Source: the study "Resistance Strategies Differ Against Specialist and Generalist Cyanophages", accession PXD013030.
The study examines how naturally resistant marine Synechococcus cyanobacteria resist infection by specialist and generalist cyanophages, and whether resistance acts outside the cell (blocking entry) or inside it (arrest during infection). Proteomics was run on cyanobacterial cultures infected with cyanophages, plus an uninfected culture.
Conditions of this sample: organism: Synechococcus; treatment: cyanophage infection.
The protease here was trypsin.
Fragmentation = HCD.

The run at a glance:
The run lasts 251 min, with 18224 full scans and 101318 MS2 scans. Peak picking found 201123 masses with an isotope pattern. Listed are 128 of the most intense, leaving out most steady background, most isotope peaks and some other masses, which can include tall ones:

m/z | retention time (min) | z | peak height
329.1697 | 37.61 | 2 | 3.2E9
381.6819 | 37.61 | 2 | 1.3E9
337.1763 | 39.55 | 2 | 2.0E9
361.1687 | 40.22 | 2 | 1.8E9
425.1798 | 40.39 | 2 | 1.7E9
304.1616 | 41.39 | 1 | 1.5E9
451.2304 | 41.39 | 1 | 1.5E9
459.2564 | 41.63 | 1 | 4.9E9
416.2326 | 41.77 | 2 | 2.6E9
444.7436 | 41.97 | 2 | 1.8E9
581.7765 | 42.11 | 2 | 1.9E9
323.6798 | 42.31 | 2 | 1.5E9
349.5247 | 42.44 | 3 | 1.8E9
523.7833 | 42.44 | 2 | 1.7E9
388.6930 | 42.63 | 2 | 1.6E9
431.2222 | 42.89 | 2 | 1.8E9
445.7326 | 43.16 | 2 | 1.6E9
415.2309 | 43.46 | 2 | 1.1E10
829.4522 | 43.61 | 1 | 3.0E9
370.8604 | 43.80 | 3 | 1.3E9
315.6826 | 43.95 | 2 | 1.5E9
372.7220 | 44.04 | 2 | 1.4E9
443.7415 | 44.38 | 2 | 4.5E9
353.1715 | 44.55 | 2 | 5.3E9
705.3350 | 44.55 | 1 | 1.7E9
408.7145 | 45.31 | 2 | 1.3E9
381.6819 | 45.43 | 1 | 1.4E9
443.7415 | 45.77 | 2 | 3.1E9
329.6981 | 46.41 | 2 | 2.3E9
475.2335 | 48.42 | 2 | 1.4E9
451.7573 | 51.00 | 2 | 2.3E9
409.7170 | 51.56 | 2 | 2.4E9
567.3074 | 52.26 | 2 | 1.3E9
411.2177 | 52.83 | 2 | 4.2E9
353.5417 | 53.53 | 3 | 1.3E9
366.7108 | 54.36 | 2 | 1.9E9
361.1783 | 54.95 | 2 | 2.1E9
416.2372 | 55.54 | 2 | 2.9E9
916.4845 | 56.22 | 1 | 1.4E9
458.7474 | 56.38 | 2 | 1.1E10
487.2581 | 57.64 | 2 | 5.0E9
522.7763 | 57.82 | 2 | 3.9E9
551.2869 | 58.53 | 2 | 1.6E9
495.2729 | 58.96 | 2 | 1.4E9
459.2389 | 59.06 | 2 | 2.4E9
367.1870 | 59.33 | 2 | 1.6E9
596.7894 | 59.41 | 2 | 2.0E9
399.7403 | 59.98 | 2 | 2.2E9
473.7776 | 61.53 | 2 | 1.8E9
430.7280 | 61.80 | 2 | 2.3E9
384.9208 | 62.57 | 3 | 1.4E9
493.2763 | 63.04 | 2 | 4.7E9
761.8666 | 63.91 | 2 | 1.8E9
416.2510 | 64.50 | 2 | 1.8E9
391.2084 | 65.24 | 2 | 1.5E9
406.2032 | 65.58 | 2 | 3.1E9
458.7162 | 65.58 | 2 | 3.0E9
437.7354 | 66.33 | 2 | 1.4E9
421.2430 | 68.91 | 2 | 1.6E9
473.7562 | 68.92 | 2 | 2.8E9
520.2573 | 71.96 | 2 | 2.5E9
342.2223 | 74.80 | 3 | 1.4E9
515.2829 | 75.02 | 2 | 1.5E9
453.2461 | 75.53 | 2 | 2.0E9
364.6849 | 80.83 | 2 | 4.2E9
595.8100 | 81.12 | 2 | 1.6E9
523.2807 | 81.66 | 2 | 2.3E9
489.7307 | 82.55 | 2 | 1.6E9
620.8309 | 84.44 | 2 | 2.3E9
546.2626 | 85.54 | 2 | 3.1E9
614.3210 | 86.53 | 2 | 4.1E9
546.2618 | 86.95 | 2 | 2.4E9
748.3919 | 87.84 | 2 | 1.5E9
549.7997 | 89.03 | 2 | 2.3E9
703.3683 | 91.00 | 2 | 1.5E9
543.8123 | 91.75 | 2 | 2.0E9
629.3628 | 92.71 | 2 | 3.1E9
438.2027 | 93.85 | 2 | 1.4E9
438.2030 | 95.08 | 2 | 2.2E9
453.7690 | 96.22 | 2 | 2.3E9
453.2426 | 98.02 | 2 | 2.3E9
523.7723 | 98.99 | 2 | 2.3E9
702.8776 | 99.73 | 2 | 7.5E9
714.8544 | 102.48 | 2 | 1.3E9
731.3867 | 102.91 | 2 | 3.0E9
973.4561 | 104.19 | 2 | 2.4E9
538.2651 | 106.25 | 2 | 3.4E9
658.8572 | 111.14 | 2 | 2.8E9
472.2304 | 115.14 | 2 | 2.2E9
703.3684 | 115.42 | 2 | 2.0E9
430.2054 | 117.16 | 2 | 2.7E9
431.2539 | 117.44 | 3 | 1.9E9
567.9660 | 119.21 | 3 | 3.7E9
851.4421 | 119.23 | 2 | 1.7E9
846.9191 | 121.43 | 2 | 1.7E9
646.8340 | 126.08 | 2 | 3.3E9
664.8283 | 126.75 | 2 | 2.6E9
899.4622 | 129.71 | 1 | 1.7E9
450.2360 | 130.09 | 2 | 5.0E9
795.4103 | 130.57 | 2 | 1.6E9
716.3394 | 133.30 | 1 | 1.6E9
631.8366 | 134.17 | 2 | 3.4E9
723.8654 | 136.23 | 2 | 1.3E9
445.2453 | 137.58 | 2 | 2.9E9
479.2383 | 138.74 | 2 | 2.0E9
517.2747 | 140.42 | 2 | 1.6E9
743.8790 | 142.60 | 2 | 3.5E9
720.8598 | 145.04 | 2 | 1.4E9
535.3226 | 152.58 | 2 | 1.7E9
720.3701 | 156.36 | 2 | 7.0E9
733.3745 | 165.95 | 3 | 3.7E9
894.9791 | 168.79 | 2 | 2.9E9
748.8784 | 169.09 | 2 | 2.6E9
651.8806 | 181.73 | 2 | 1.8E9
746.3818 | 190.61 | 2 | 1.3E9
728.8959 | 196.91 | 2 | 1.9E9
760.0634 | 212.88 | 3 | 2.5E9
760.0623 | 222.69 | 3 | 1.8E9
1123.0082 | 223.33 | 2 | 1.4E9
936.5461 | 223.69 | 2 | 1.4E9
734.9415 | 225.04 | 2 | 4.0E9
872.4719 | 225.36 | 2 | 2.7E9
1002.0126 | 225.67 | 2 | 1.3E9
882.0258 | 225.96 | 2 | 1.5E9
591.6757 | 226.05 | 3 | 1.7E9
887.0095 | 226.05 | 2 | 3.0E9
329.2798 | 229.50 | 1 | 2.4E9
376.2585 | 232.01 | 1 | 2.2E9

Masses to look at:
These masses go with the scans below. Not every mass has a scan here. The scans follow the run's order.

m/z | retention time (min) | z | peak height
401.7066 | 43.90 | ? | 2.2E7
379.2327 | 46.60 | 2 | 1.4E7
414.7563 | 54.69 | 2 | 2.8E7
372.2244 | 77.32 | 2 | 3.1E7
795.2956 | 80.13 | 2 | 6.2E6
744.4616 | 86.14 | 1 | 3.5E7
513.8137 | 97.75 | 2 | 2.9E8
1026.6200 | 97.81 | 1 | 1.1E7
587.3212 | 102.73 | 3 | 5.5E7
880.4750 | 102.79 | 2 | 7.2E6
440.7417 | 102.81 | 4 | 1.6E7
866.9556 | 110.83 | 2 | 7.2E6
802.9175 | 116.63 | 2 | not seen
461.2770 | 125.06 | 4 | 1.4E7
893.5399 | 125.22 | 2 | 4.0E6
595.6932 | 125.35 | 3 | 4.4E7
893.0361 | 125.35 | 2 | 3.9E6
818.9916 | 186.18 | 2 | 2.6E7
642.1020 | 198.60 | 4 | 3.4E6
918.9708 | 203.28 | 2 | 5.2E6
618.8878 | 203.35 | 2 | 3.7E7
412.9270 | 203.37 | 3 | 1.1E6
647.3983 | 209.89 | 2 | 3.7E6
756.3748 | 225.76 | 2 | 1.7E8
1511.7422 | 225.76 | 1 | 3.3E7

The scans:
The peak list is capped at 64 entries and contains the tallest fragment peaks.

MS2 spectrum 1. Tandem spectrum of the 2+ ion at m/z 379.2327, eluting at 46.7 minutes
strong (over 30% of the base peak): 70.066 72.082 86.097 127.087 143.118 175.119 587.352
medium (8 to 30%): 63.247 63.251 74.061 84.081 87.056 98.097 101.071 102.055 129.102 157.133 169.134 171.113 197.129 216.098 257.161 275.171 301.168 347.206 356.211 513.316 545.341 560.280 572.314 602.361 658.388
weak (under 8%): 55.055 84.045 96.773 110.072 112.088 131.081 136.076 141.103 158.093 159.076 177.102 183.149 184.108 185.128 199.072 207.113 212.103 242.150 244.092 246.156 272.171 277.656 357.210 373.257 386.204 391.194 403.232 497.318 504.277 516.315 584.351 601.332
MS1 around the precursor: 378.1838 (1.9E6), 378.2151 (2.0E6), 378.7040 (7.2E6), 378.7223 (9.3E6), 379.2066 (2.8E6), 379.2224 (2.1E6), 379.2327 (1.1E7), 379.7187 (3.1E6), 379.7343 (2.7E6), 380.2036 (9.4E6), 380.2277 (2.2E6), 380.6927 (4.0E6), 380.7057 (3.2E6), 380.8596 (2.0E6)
Top candidate: VAAIQGAK (moderate, 80%)
Marked peaks: imm V = 72.082; imm Q-NH3 = 84.045; imm K-NH3 = 84.081; imm L/I = 86.097; imm Q = 101.071; y1-H2O = 129.102; a2 = 143.118; b2 = 171.113; b3 = 242.150; y3-H2O = 257.161; y3 = 275.171; y4-NH3 = 386.204; y4 = 403.232; y5 = 516.315; y6 = 587.352; y7 = 658.388

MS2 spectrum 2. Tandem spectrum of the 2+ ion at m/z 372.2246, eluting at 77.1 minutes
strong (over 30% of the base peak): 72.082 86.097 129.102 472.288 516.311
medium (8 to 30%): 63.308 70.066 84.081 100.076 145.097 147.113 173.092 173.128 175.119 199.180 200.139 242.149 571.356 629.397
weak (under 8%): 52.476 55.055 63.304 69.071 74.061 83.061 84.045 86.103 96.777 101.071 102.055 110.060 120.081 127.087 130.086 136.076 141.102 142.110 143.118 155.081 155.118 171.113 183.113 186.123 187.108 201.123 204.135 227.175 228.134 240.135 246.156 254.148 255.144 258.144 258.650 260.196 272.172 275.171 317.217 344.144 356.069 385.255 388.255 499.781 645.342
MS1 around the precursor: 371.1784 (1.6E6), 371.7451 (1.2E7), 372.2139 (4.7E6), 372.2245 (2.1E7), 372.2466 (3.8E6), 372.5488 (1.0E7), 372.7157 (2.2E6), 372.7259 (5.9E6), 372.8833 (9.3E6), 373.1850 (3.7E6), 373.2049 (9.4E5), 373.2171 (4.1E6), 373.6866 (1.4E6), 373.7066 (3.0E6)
Top candidate: unidentified

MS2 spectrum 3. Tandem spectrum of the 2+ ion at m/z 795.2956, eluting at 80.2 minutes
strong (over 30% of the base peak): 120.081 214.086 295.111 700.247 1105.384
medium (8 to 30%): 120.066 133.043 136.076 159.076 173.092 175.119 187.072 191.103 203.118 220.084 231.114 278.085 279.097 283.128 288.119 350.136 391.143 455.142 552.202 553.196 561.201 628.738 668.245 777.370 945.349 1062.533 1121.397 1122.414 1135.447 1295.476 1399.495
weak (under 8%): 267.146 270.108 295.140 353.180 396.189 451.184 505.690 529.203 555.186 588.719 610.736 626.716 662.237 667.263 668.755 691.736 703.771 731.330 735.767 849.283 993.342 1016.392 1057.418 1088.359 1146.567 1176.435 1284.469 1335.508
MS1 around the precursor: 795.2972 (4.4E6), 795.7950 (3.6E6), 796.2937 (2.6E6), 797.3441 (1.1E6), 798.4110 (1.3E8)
Top candidate: FM(+15.99)C(+57.02)PC(+57.02)HGSQYDAT (very high, 99%)
Marked peaks: y1 = 120.066; imm F = 120.081; imm C(cam) = 133.043; imm Y = 136.076; internal-DA-CO = 159.076; y2-H2O = 173.092; internal-DA = 187.072; y2 = 191.103; b2-CH4SO = 231.114; internal-YD = 279.097; y3-H2O = 288.119; b2 = 295.111; internal-YDA = 350.136; b3-CH4SO = 391.143; y4-H2O = 451.184; b3 = 455.142; b4 = 552.202; b9++ = 561.201; y6-NH3 = 667.263; b11-NH3++ = 691.736; b11++ = 700.247; b12++ = 735.767; b6 = 849.283; b8 = 993.342; b9 = 1121.397; y10 = 1135.447; b10 = 1284.469; y11 = 1295.476; b11 = 1399.495

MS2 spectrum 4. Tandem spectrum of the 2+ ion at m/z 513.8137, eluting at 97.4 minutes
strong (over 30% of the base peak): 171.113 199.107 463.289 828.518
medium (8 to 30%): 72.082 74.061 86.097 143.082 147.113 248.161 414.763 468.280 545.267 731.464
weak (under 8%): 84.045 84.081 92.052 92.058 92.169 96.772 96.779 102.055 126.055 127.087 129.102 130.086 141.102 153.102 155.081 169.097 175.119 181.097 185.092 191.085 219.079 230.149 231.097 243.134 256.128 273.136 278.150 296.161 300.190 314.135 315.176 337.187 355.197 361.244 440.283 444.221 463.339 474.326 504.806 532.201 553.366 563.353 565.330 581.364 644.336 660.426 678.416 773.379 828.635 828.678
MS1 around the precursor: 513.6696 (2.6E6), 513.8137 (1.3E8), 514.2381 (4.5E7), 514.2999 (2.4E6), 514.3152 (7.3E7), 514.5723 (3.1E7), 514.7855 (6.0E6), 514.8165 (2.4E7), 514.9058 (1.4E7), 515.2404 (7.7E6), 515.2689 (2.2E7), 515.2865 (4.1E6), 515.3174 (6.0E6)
Top candidate: TPPASVLITK (very high, 99%)
Marked peaks: imm V = 72.082; a1 = 74.061; imm K-NH3 = 84.081; imm L/I = 86.097; y1-H2O = 129.102; y1-NH3 = 130.086; internal-PA-CO = 141.102; y1 = 147.113; internal-PA = 169.097; a2 = 171.113; b2-H2O = 181.097; b2 = 199.107; y2-H2O = 230.149; y2 = 248.161; internal-PAS = 256.128; b3-H2O = 278.150; b3 = 296.161; internal-SVL = 300.190; internal-PASV = 355.197; y3 = 361.244; y8++ = 414.763; y9++ = 463.289; internal-PASVL = 468.280; y4 = 474.326; precursor-H2O++ = 504.806; internal-PPASVL = 565.330; internal-PASVLI = 581.364; y6 = 660.426; y7 = 731.464; y8 = 828.518

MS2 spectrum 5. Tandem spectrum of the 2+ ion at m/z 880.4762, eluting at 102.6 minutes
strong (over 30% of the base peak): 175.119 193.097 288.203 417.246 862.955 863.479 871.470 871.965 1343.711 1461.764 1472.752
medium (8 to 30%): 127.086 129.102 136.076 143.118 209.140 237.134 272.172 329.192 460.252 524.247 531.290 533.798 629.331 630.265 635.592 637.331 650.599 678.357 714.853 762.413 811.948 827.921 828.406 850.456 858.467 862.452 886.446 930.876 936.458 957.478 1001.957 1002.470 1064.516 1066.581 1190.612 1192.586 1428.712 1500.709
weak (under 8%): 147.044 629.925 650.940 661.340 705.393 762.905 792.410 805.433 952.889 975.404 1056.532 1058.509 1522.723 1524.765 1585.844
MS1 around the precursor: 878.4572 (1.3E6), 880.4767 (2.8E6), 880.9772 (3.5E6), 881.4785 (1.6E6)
Top candidate: HVGTEIGPIARPDEIR (very high, 99%)
Marked peaks: y1 = 175.119; a2 = 209.140; b2 = 237.134; y2 = 288.203; y3 = 417.246; b5 = 524.247; y9++ = 533.798; y5 = 629.331; b6 = 637.331; y14++ = 762.413; y15++ = 811.948; precursor-H2O++ = 871.470; precursor-NH3++ = 871.965; b13 = 1343.711; b14 = 1472.752; b15 = 1585.844

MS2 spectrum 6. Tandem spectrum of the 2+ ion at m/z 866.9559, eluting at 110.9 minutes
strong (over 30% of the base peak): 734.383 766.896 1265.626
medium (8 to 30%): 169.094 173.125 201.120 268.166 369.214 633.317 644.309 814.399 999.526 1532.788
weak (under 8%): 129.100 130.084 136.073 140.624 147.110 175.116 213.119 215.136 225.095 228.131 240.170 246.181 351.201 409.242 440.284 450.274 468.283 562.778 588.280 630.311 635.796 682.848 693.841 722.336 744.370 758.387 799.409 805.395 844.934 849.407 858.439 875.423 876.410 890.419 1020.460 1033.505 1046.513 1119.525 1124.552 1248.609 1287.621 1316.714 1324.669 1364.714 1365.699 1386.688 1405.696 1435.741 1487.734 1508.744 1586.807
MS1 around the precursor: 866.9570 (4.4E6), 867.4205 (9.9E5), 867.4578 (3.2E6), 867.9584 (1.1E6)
Top candidate: TVPAVPYRDPNNYVK (very high, 99%)
Marked peaks: imm Y = 136.073; y1 = 147.110; a2 = 173.125; b2 = 201.120; y2 = 246.181; internal-VPA = 268.166; b4-H2O = 351.201; b4 = 369.214; y3 = 409.242; a5 = 440.284; b5-H2O = 450.274; b5 = 468.283; internal-PNNYV = 588.280; y10++ = 633.317; y11++ = 682.848; y6 = 734.383; b13++ = 744.370; y13-NH3++ = 758.387; y13++ = 766.896; y7 = 849.407; precursor-NH3++ = 858.439; b9 = 999.526; y10-NH3 = 1248.609; y10 = 1265.626; b12 = 1324.669; y11 = 1364.714; y12 = 1435.741; b13 = 1487.734; y13 = 1532.788; b14 = 1586.807

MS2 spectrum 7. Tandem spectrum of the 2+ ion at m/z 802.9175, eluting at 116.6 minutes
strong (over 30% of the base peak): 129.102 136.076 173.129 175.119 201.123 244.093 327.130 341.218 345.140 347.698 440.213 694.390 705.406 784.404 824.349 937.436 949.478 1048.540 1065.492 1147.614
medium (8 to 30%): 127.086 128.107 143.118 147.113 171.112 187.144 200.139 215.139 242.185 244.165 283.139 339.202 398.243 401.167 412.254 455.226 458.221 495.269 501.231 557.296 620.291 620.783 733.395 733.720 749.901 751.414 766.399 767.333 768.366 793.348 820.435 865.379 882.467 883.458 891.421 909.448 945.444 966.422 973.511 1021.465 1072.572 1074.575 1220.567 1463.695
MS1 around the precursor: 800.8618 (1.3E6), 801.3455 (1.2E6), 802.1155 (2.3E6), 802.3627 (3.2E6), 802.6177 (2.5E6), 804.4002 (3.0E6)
Top candidate: DQTIVVEDPIH(+57.02)GPK (moderate, 75%)
Marked peaks: y1-H2O = 129.102; y1 = 147.113; b2 = 244.093; y2 = 244.165; b3-H2O = 327.130; b3 = 345.140; b4-H2O = 440.213; b4 = 458.221; y4 = 495.269; b5 = 557.296; y6 = 705.406; y7 = 820.435; y8 = 949.478; y9 = 1048.540; y10 = 1147.614

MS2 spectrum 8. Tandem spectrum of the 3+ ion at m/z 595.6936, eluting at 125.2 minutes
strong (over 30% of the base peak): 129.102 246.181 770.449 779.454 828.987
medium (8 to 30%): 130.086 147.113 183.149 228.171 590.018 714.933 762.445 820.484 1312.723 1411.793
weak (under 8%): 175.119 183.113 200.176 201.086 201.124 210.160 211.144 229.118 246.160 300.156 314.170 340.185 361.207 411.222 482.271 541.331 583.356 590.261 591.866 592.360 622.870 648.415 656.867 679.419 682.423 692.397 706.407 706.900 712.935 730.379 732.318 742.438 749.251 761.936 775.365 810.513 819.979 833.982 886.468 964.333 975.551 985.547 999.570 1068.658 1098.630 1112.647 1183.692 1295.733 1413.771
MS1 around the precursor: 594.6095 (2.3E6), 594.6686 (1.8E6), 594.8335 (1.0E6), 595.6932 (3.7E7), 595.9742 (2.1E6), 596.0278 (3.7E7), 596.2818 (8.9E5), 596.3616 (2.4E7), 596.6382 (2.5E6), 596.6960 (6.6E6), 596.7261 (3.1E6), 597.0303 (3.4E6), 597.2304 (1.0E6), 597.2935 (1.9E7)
Top candidate: KVEAIIRPFKLEDVK (very high, 99%)
Marked peaks: y1-H2O = 129.102; y1-NH3 = 130.086; y1 = 147.113; a2 = 200.176; internal-EA = 201.086; internal-VE-CO = 201.124; b2-H2O = 210.160; b2-NH3 = 211.144; b2 = 228.171; internal-VE = 229.118; y2 = 246.181; internal-VEA = 300.156; internal-EAI = 314.170; b3-NH3 = 340.185; y3 = 361.207; b4-NH3 = 411.222; b5 = 541.331; b10-NH3++ = 583.356; precursor-NH3+++ = 590.018; b10++ = 591.866; y10++ = 622.870; b11++ = 648.415; y11++ = 679.419; b12++ = 712.935; y12++ = 714.933; internal-PFKLED = 730.379; b13-NH3++ = 761.936; b13++ = 770.449; y13++ = 779.454; b7 = 810.513; b14++ = 819.979; b14++ isotope = 820.484; y14++ = 828.987; y8 = 975.551

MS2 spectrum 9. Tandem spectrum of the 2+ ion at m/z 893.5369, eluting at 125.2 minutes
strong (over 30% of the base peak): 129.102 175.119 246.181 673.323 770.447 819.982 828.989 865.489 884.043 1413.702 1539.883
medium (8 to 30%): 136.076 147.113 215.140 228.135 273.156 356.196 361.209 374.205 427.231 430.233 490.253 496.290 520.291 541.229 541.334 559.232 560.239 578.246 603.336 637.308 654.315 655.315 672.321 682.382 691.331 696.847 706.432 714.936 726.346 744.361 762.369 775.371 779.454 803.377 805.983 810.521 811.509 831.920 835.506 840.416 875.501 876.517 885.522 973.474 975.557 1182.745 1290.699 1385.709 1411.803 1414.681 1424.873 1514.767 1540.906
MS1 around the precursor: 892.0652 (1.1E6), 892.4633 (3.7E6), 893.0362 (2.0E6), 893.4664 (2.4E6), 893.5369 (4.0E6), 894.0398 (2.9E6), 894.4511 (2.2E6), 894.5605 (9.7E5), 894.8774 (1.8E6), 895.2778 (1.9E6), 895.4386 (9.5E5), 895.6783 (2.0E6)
Top candidate: KVEAIIRPFKLEDVK selected as M+1 (very high, 99%)
Marked peaks: y1-H2O = 129.102; y1 = 147.113; y2 = 246.181; y3 = 361.209; y4 = 490.253; b5 = 541.334; y5 = 603.336; y12-NH3++ = 706.432; y12++ = 714.936; b13++ = 770.447; y13++ = 779.454; b7 = 810.521; b14++ = 819.982; y14++ = 828.989; precursor-H2O++ = 884.043; y8 = 975.557; b10 = 1182.745; b12 = 1424.873; b13 = 1539.883

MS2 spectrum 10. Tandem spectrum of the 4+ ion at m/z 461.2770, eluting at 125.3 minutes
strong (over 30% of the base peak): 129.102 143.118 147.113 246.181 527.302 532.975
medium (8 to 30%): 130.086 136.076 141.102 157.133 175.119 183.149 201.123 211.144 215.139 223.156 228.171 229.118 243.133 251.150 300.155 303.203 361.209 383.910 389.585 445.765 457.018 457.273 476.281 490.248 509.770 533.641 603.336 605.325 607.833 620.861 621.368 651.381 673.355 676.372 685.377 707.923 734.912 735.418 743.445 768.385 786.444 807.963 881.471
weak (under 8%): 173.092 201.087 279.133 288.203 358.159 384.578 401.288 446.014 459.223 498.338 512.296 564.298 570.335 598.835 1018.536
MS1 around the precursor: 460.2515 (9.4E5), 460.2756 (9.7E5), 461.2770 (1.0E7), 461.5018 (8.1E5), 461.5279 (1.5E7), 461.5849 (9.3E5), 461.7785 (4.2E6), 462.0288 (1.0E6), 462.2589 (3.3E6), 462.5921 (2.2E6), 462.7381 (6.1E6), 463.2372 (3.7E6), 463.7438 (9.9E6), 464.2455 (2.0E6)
Compared with scan 8, the neutral mass is about 57.02 Da heavier. Shared peaks include scan 8's b2, y1, y2 and y3. Moved by the same mass, divided by the ion's charge: that scan's y10++ to 651.381, y11++ to 707.923, y12++ to 743.445, y13++ to 807.963.
Top candidate: KVEAIIRPFK(+57.02)LEDVK (moderate, 70%)
Marked peaks: y1-H2O = 129.102; y1-NH3 = 130.086; y1 = 147.113; b2-NH3 = 211.144; b2 = 228.171; y2 = 246.181; internal-VEA = 300.155; internal-LED = 358.159; y3 = 361.209; precursor-NH3++++ = 457.018; precursor-NH3++++ isotope = 457.273; y4 = 490.248; b13+++ = 532.975; y5 = 603.336; y10++ = 651.381; y11++ = 707.923; y12++ = 743.445; y13++ = 807.963

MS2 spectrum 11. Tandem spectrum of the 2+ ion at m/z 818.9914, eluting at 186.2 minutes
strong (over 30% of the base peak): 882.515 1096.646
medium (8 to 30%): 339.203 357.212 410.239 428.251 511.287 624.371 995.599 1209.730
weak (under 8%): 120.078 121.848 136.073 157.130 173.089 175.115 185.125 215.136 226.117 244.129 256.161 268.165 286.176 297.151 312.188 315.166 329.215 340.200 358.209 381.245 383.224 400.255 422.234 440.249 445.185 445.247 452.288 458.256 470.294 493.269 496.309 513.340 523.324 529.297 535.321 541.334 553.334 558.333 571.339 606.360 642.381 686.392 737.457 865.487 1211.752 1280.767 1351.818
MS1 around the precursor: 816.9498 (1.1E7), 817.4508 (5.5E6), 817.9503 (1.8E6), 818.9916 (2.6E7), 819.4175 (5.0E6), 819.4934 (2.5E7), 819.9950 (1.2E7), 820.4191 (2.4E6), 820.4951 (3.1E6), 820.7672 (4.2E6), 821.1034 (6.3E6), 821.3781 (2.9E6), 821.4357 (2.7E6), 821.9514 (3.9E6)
Top candidate: unknown

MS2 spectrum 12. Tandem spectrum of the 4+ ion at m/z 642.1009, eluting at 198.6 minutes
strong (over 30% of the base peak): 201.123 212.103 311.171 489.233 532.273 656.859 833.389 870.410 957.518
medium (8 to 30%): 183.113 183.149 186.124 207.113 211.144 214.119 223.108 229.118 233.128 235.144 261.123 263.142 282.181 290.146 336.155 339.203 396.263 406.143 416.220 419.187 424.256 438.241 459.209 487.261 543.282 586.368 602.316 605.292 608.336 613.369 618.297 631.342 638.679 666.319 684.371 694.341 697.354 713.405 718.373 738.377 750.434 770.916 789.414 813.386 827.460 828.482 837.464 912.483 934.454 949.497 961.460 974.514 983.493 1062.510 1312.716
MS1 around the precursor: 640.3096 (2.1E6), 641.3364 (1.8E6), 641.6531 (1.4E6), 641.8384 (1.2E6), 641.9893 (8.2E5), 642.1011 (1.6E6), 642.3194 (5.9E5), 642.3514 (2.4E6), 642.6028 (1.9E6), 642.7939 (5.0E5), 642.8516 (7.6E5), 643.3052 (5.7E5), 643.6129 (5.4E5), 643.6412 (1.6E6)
Top candidate: EVPNVLPYLDLPLQHSHPEVLR (very high, 99%)
Marked peaks: a2 = 201.123; b2 = 229.118; internal-VPN = 311.171; internal-PLQ = 339.203; internal-PNVL = 424.256; y11+++ = 438.241; internal-HSHP = 459.209; internal-PYLD = 489.233; y9-NH3++ = 543.282; internal-PYLDL = 602.316; y10++ = 608.336; y5 = 613.369; y16+++ = 638.679; y11++ = 656.859; internal-PNVLPY = 684.371; y12++ = 713.405; y6 = 750.434; y13++ = 770.916; y14++ = 827.460; y7 = 837.464; b8 = 912.483; y16++ = 957.518; y8 = 974.514; y11 = 1312.716

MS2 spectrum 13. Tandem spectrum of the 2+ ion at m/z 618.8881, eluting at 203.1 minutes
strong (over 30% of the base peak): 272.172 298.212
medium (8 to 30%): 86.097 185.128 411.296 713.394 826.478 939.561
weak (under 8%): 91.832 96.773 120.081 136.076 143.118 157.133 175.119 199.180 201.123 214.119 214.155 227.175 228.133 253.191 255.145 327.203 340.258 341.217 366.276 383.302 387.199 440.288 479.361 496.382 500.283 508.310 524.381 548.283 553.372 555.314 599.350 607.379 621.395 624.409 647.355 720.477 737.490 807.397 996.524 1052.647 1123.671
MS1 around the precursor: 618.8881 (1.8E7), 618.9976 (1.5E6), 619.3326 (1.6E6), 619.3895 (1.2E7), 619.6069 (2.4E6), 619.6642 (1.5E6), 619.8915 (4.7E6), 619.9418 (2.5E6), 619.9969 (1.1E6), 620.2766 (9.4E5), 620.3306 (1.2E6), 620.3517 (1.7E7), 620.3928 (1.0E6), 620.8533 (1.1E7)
Top candidate: LALLLNVIDPR (very high, 99%)
Marked peaks: imm L/I = 86.097; a2 = 157.133; y1 = 175.119; b2 = 185.128; internal-LL-CO = 199.180; internal-NV = 214.119; internal-LL = 227.175; internal-LN = 228.133; y2-NH3 = 255.145; y2 = 272.172; b3 = 298.212; internal-LNV = 327.203; internal-LLL = 340.258; internal-LLN = 341.217; a4 = 383.302; y3 = 387.199; b4 = 411.296; internal-LLNV = 440.288; a5 = 496.382; y4 = 500.283; b5 = 524.381; y5 = 599.350; b6-NH3 = 621.395; y6 = 713.394; b7 = 737.490; y7 = 826.478; y8 = 939.561; y9 = 1052.647

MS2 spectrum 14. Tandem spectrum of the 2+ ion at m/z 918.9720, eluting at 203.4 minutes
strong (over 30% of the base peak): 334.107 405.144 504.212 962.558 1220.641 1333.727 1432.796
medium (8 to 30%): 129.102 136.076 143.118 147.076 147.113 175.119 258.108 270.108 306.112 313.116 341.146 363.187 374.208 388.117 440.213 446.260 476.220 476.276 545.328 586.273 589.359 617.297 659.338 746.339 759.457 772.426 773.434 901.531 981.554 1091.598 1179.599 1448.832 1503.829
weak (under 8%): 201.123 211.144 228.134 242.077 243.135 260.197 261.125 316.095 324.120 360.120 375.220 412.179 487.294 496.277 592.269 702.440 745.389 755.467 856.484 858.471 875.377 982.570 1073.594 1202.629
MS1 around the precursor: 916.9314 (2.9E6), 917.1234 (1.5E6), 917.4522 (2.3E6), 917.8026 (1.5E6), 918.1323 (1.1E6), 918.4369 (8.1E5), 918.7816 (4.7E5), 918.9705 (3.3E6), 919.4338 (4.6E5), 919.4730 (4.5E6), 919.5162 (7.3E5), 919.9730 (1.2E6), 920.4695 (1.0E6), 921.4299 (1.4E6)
Top candidate: (+57.02)-M(+15.99)EAVLEEPYILLTDK (low, 50%); or M(+15.99)E(+57.02)AVLEEPYILLTDK (very low, 20%)
These differ only in where the modification sits.
Marked peaks under the best match: y1-H2O = 129.102; imm Y = 136.076; y1 = 147.113; internal-LE = 243.135; internal-PY = 261.125; b2-CH4SO = 270.108; a2 = 306.112; b2-H2O = 316.095; b2 = 334.107; b3-CH4SO = 341.146; y3 = 363.187; internal-PYI = 374.208; b3 = 405.144; b4-CH4SO = 440.213; a4 = 476.220; y4 = 476.276; internal-PYIL = 487.294; b4 = 504.212; y5 = 589.359; b5 = 617.297; y6 = 702.440; b6 = 746.339; b7 = 875.377; y8 = 962.558; y9-H2O = 1073.594; y9 = 1091.598; y10-H2O = 1202.629; y10 = 1220.641; y11 = 1333.727; y12 = 1432.796; y13 = 1503.829

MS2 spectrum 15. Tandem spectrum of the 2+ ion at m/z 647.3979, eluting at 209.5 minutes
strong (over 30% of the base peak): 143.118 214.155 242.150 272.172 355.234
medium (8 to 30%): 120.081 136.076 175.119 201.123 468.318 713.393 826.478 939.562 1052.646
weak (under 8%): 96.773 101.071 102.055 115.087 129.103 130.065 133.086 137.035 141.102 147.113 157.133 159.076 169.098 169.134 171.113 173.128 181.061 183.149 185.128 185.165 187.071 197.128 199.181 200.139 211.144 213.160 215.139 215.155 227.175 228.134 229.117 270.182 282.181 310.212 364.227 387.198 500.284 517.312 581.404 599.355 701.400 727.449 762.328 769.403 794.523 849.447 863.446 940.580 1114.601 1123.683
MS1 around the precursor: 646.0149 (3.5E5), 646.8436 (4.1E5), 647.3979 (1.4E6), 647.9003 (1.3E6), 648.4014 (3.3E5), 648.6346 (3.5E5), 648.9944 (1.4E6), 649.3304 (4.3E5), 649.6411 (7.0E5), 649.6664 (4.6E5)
Against scan 13, the neutral mass is about 57.02 Da heavier. Shared peaks include that scan's y2, y3, y4, y5, y6, y7, y8 and y9. Moved by the same mass: that scan's b2 to 242.150, b3 to 355.234, b4 to 468.318, b5 to 581.404.
Top candidate: (+57.02)-LALLLNVIDPR (high, 90%)
Marked peaks: a1 = 143.118; internal-AL-CO = 157.133; b1 = 171.113; y1 = 175.119; internal-AL = 185.128; internal-VI-CO = 185.165; internal-LL-CO = 199.181; internal-LN-CO = 200.139; internal-ID-CO = 201.123; internal-VI = 213.160; a2 = 214.155; internal-LL = 227.175; internal-LN = 228.134; internal-ID = 229.117; b2 = 242.150; y2 = 272.172; b3 = 355.234; y3 = 387.198; b4 = 468.318; y4 = 500.284; b5 = 581.404; y5 = 599.355; y6 = 713.393; y7 = 826.478; y8 = 939.562; y9 = 1052.646; y10 = 1123.683

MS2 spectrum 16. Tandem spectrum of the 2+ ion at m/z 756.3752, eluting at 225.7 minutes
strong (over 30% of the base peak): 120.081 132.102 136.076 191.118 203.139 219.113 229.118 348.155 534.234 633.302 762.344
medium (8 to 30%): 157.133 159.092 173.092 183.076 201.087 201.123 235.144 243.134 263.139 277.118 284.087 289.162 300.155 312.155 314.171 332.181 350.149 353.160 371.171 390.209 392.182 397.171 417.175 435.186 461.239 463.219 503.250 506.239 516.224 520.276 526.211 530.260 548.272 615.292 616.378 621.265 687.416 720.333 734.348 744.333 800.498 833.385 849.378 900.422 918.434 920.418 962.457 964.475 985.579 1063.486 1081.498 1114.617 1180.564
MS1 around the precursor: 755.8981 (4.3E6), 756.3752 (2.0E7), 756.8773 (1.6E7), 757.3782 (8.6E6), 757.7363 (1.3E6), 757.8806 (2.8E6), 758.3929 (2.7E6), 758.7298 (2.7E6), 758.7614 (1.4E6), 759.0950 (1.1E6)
Top candidate: TFDLAPSWYVEAL (high, 95%)
Marked peaks: imm F = 120.081; y1 = 132.102; imm Y = 136.076; imm W = 159.092; y2 = 203.139; internal-DLA = 300.155; y3-H2O = 314.171; y3 = 332.181; internal-PSW-H2O = 353.160; internal-PSW = 371.171; internal-YVE = 392.182; internal-YVEA = 463.219; a5 = 520.276; b5-H2O = 530.260; internal-PSWY = 534.234; b5 = 548.272; internal-PSWYV = 633.302; internal-PSWYVE = 762.344; b8-H2O = 900.422; b8 = 918.434; y8 = 964.475; b9-H2O = 1063.486; b9 = 1081.498; b10 = 1180.564

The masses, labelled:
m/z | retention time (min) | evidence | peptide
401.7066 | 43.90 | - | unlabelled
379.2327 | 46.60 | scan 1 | VAAIQGAK (uncertain)
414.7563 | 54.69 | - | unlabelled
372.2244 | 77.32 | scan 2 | unlabelled
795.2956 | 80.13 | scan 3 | FM(+15.99)C(+57.02)PC(+57.02)HGSQYDAT
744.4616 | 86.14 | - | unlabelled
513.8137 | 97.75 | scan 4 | TPPASVLITK
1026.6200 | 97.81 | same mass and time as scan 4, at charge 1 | TPPASVLITK
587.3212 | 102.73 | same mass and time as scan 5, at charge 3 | HVGTEIGPIARPDEIR
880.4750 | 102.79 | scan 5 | HVGTEIGPIARPDEIR
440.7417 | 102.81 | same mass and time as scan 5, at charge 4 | HVGTEIGPIARPDEIR
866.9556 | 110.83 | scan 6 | TVPAVPYRDPNNYVK
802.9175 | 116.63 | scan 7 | DQTIVVEDPIH(+57.02)GPK (uncertain)
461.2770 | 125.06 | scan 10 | KVEAIIRPFK(+57.02)LEDVK (uncertain)
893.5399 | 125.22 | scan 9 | KVEAIIRPFKLEDVK selected as M+1
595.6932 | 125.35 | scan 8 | KVEAIIRPFKLEDVK
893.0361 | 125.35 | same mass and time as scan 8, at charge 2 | KVEAIIRPFKLEDVK
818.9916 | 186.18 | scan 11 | unlabelled
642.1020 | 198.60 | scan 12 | EVPNVLPYLDLPLQHSHPEVLR
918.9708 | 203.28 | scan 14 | (+57.02)-M(+15.99)EAVLEEPYILLTDK (uncertain)
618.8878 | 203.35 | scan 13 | LALLLNVIDPR
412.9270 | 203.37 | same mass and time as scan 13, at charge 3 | LALLLNVIDPR
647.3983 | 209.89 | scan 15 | (+57.02)-LALLLNVIDPR
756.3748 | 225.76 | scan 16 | TFDLAPSWYVEAL
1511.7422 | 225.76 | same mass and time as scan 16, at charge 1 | TFDLAPSWYVEAL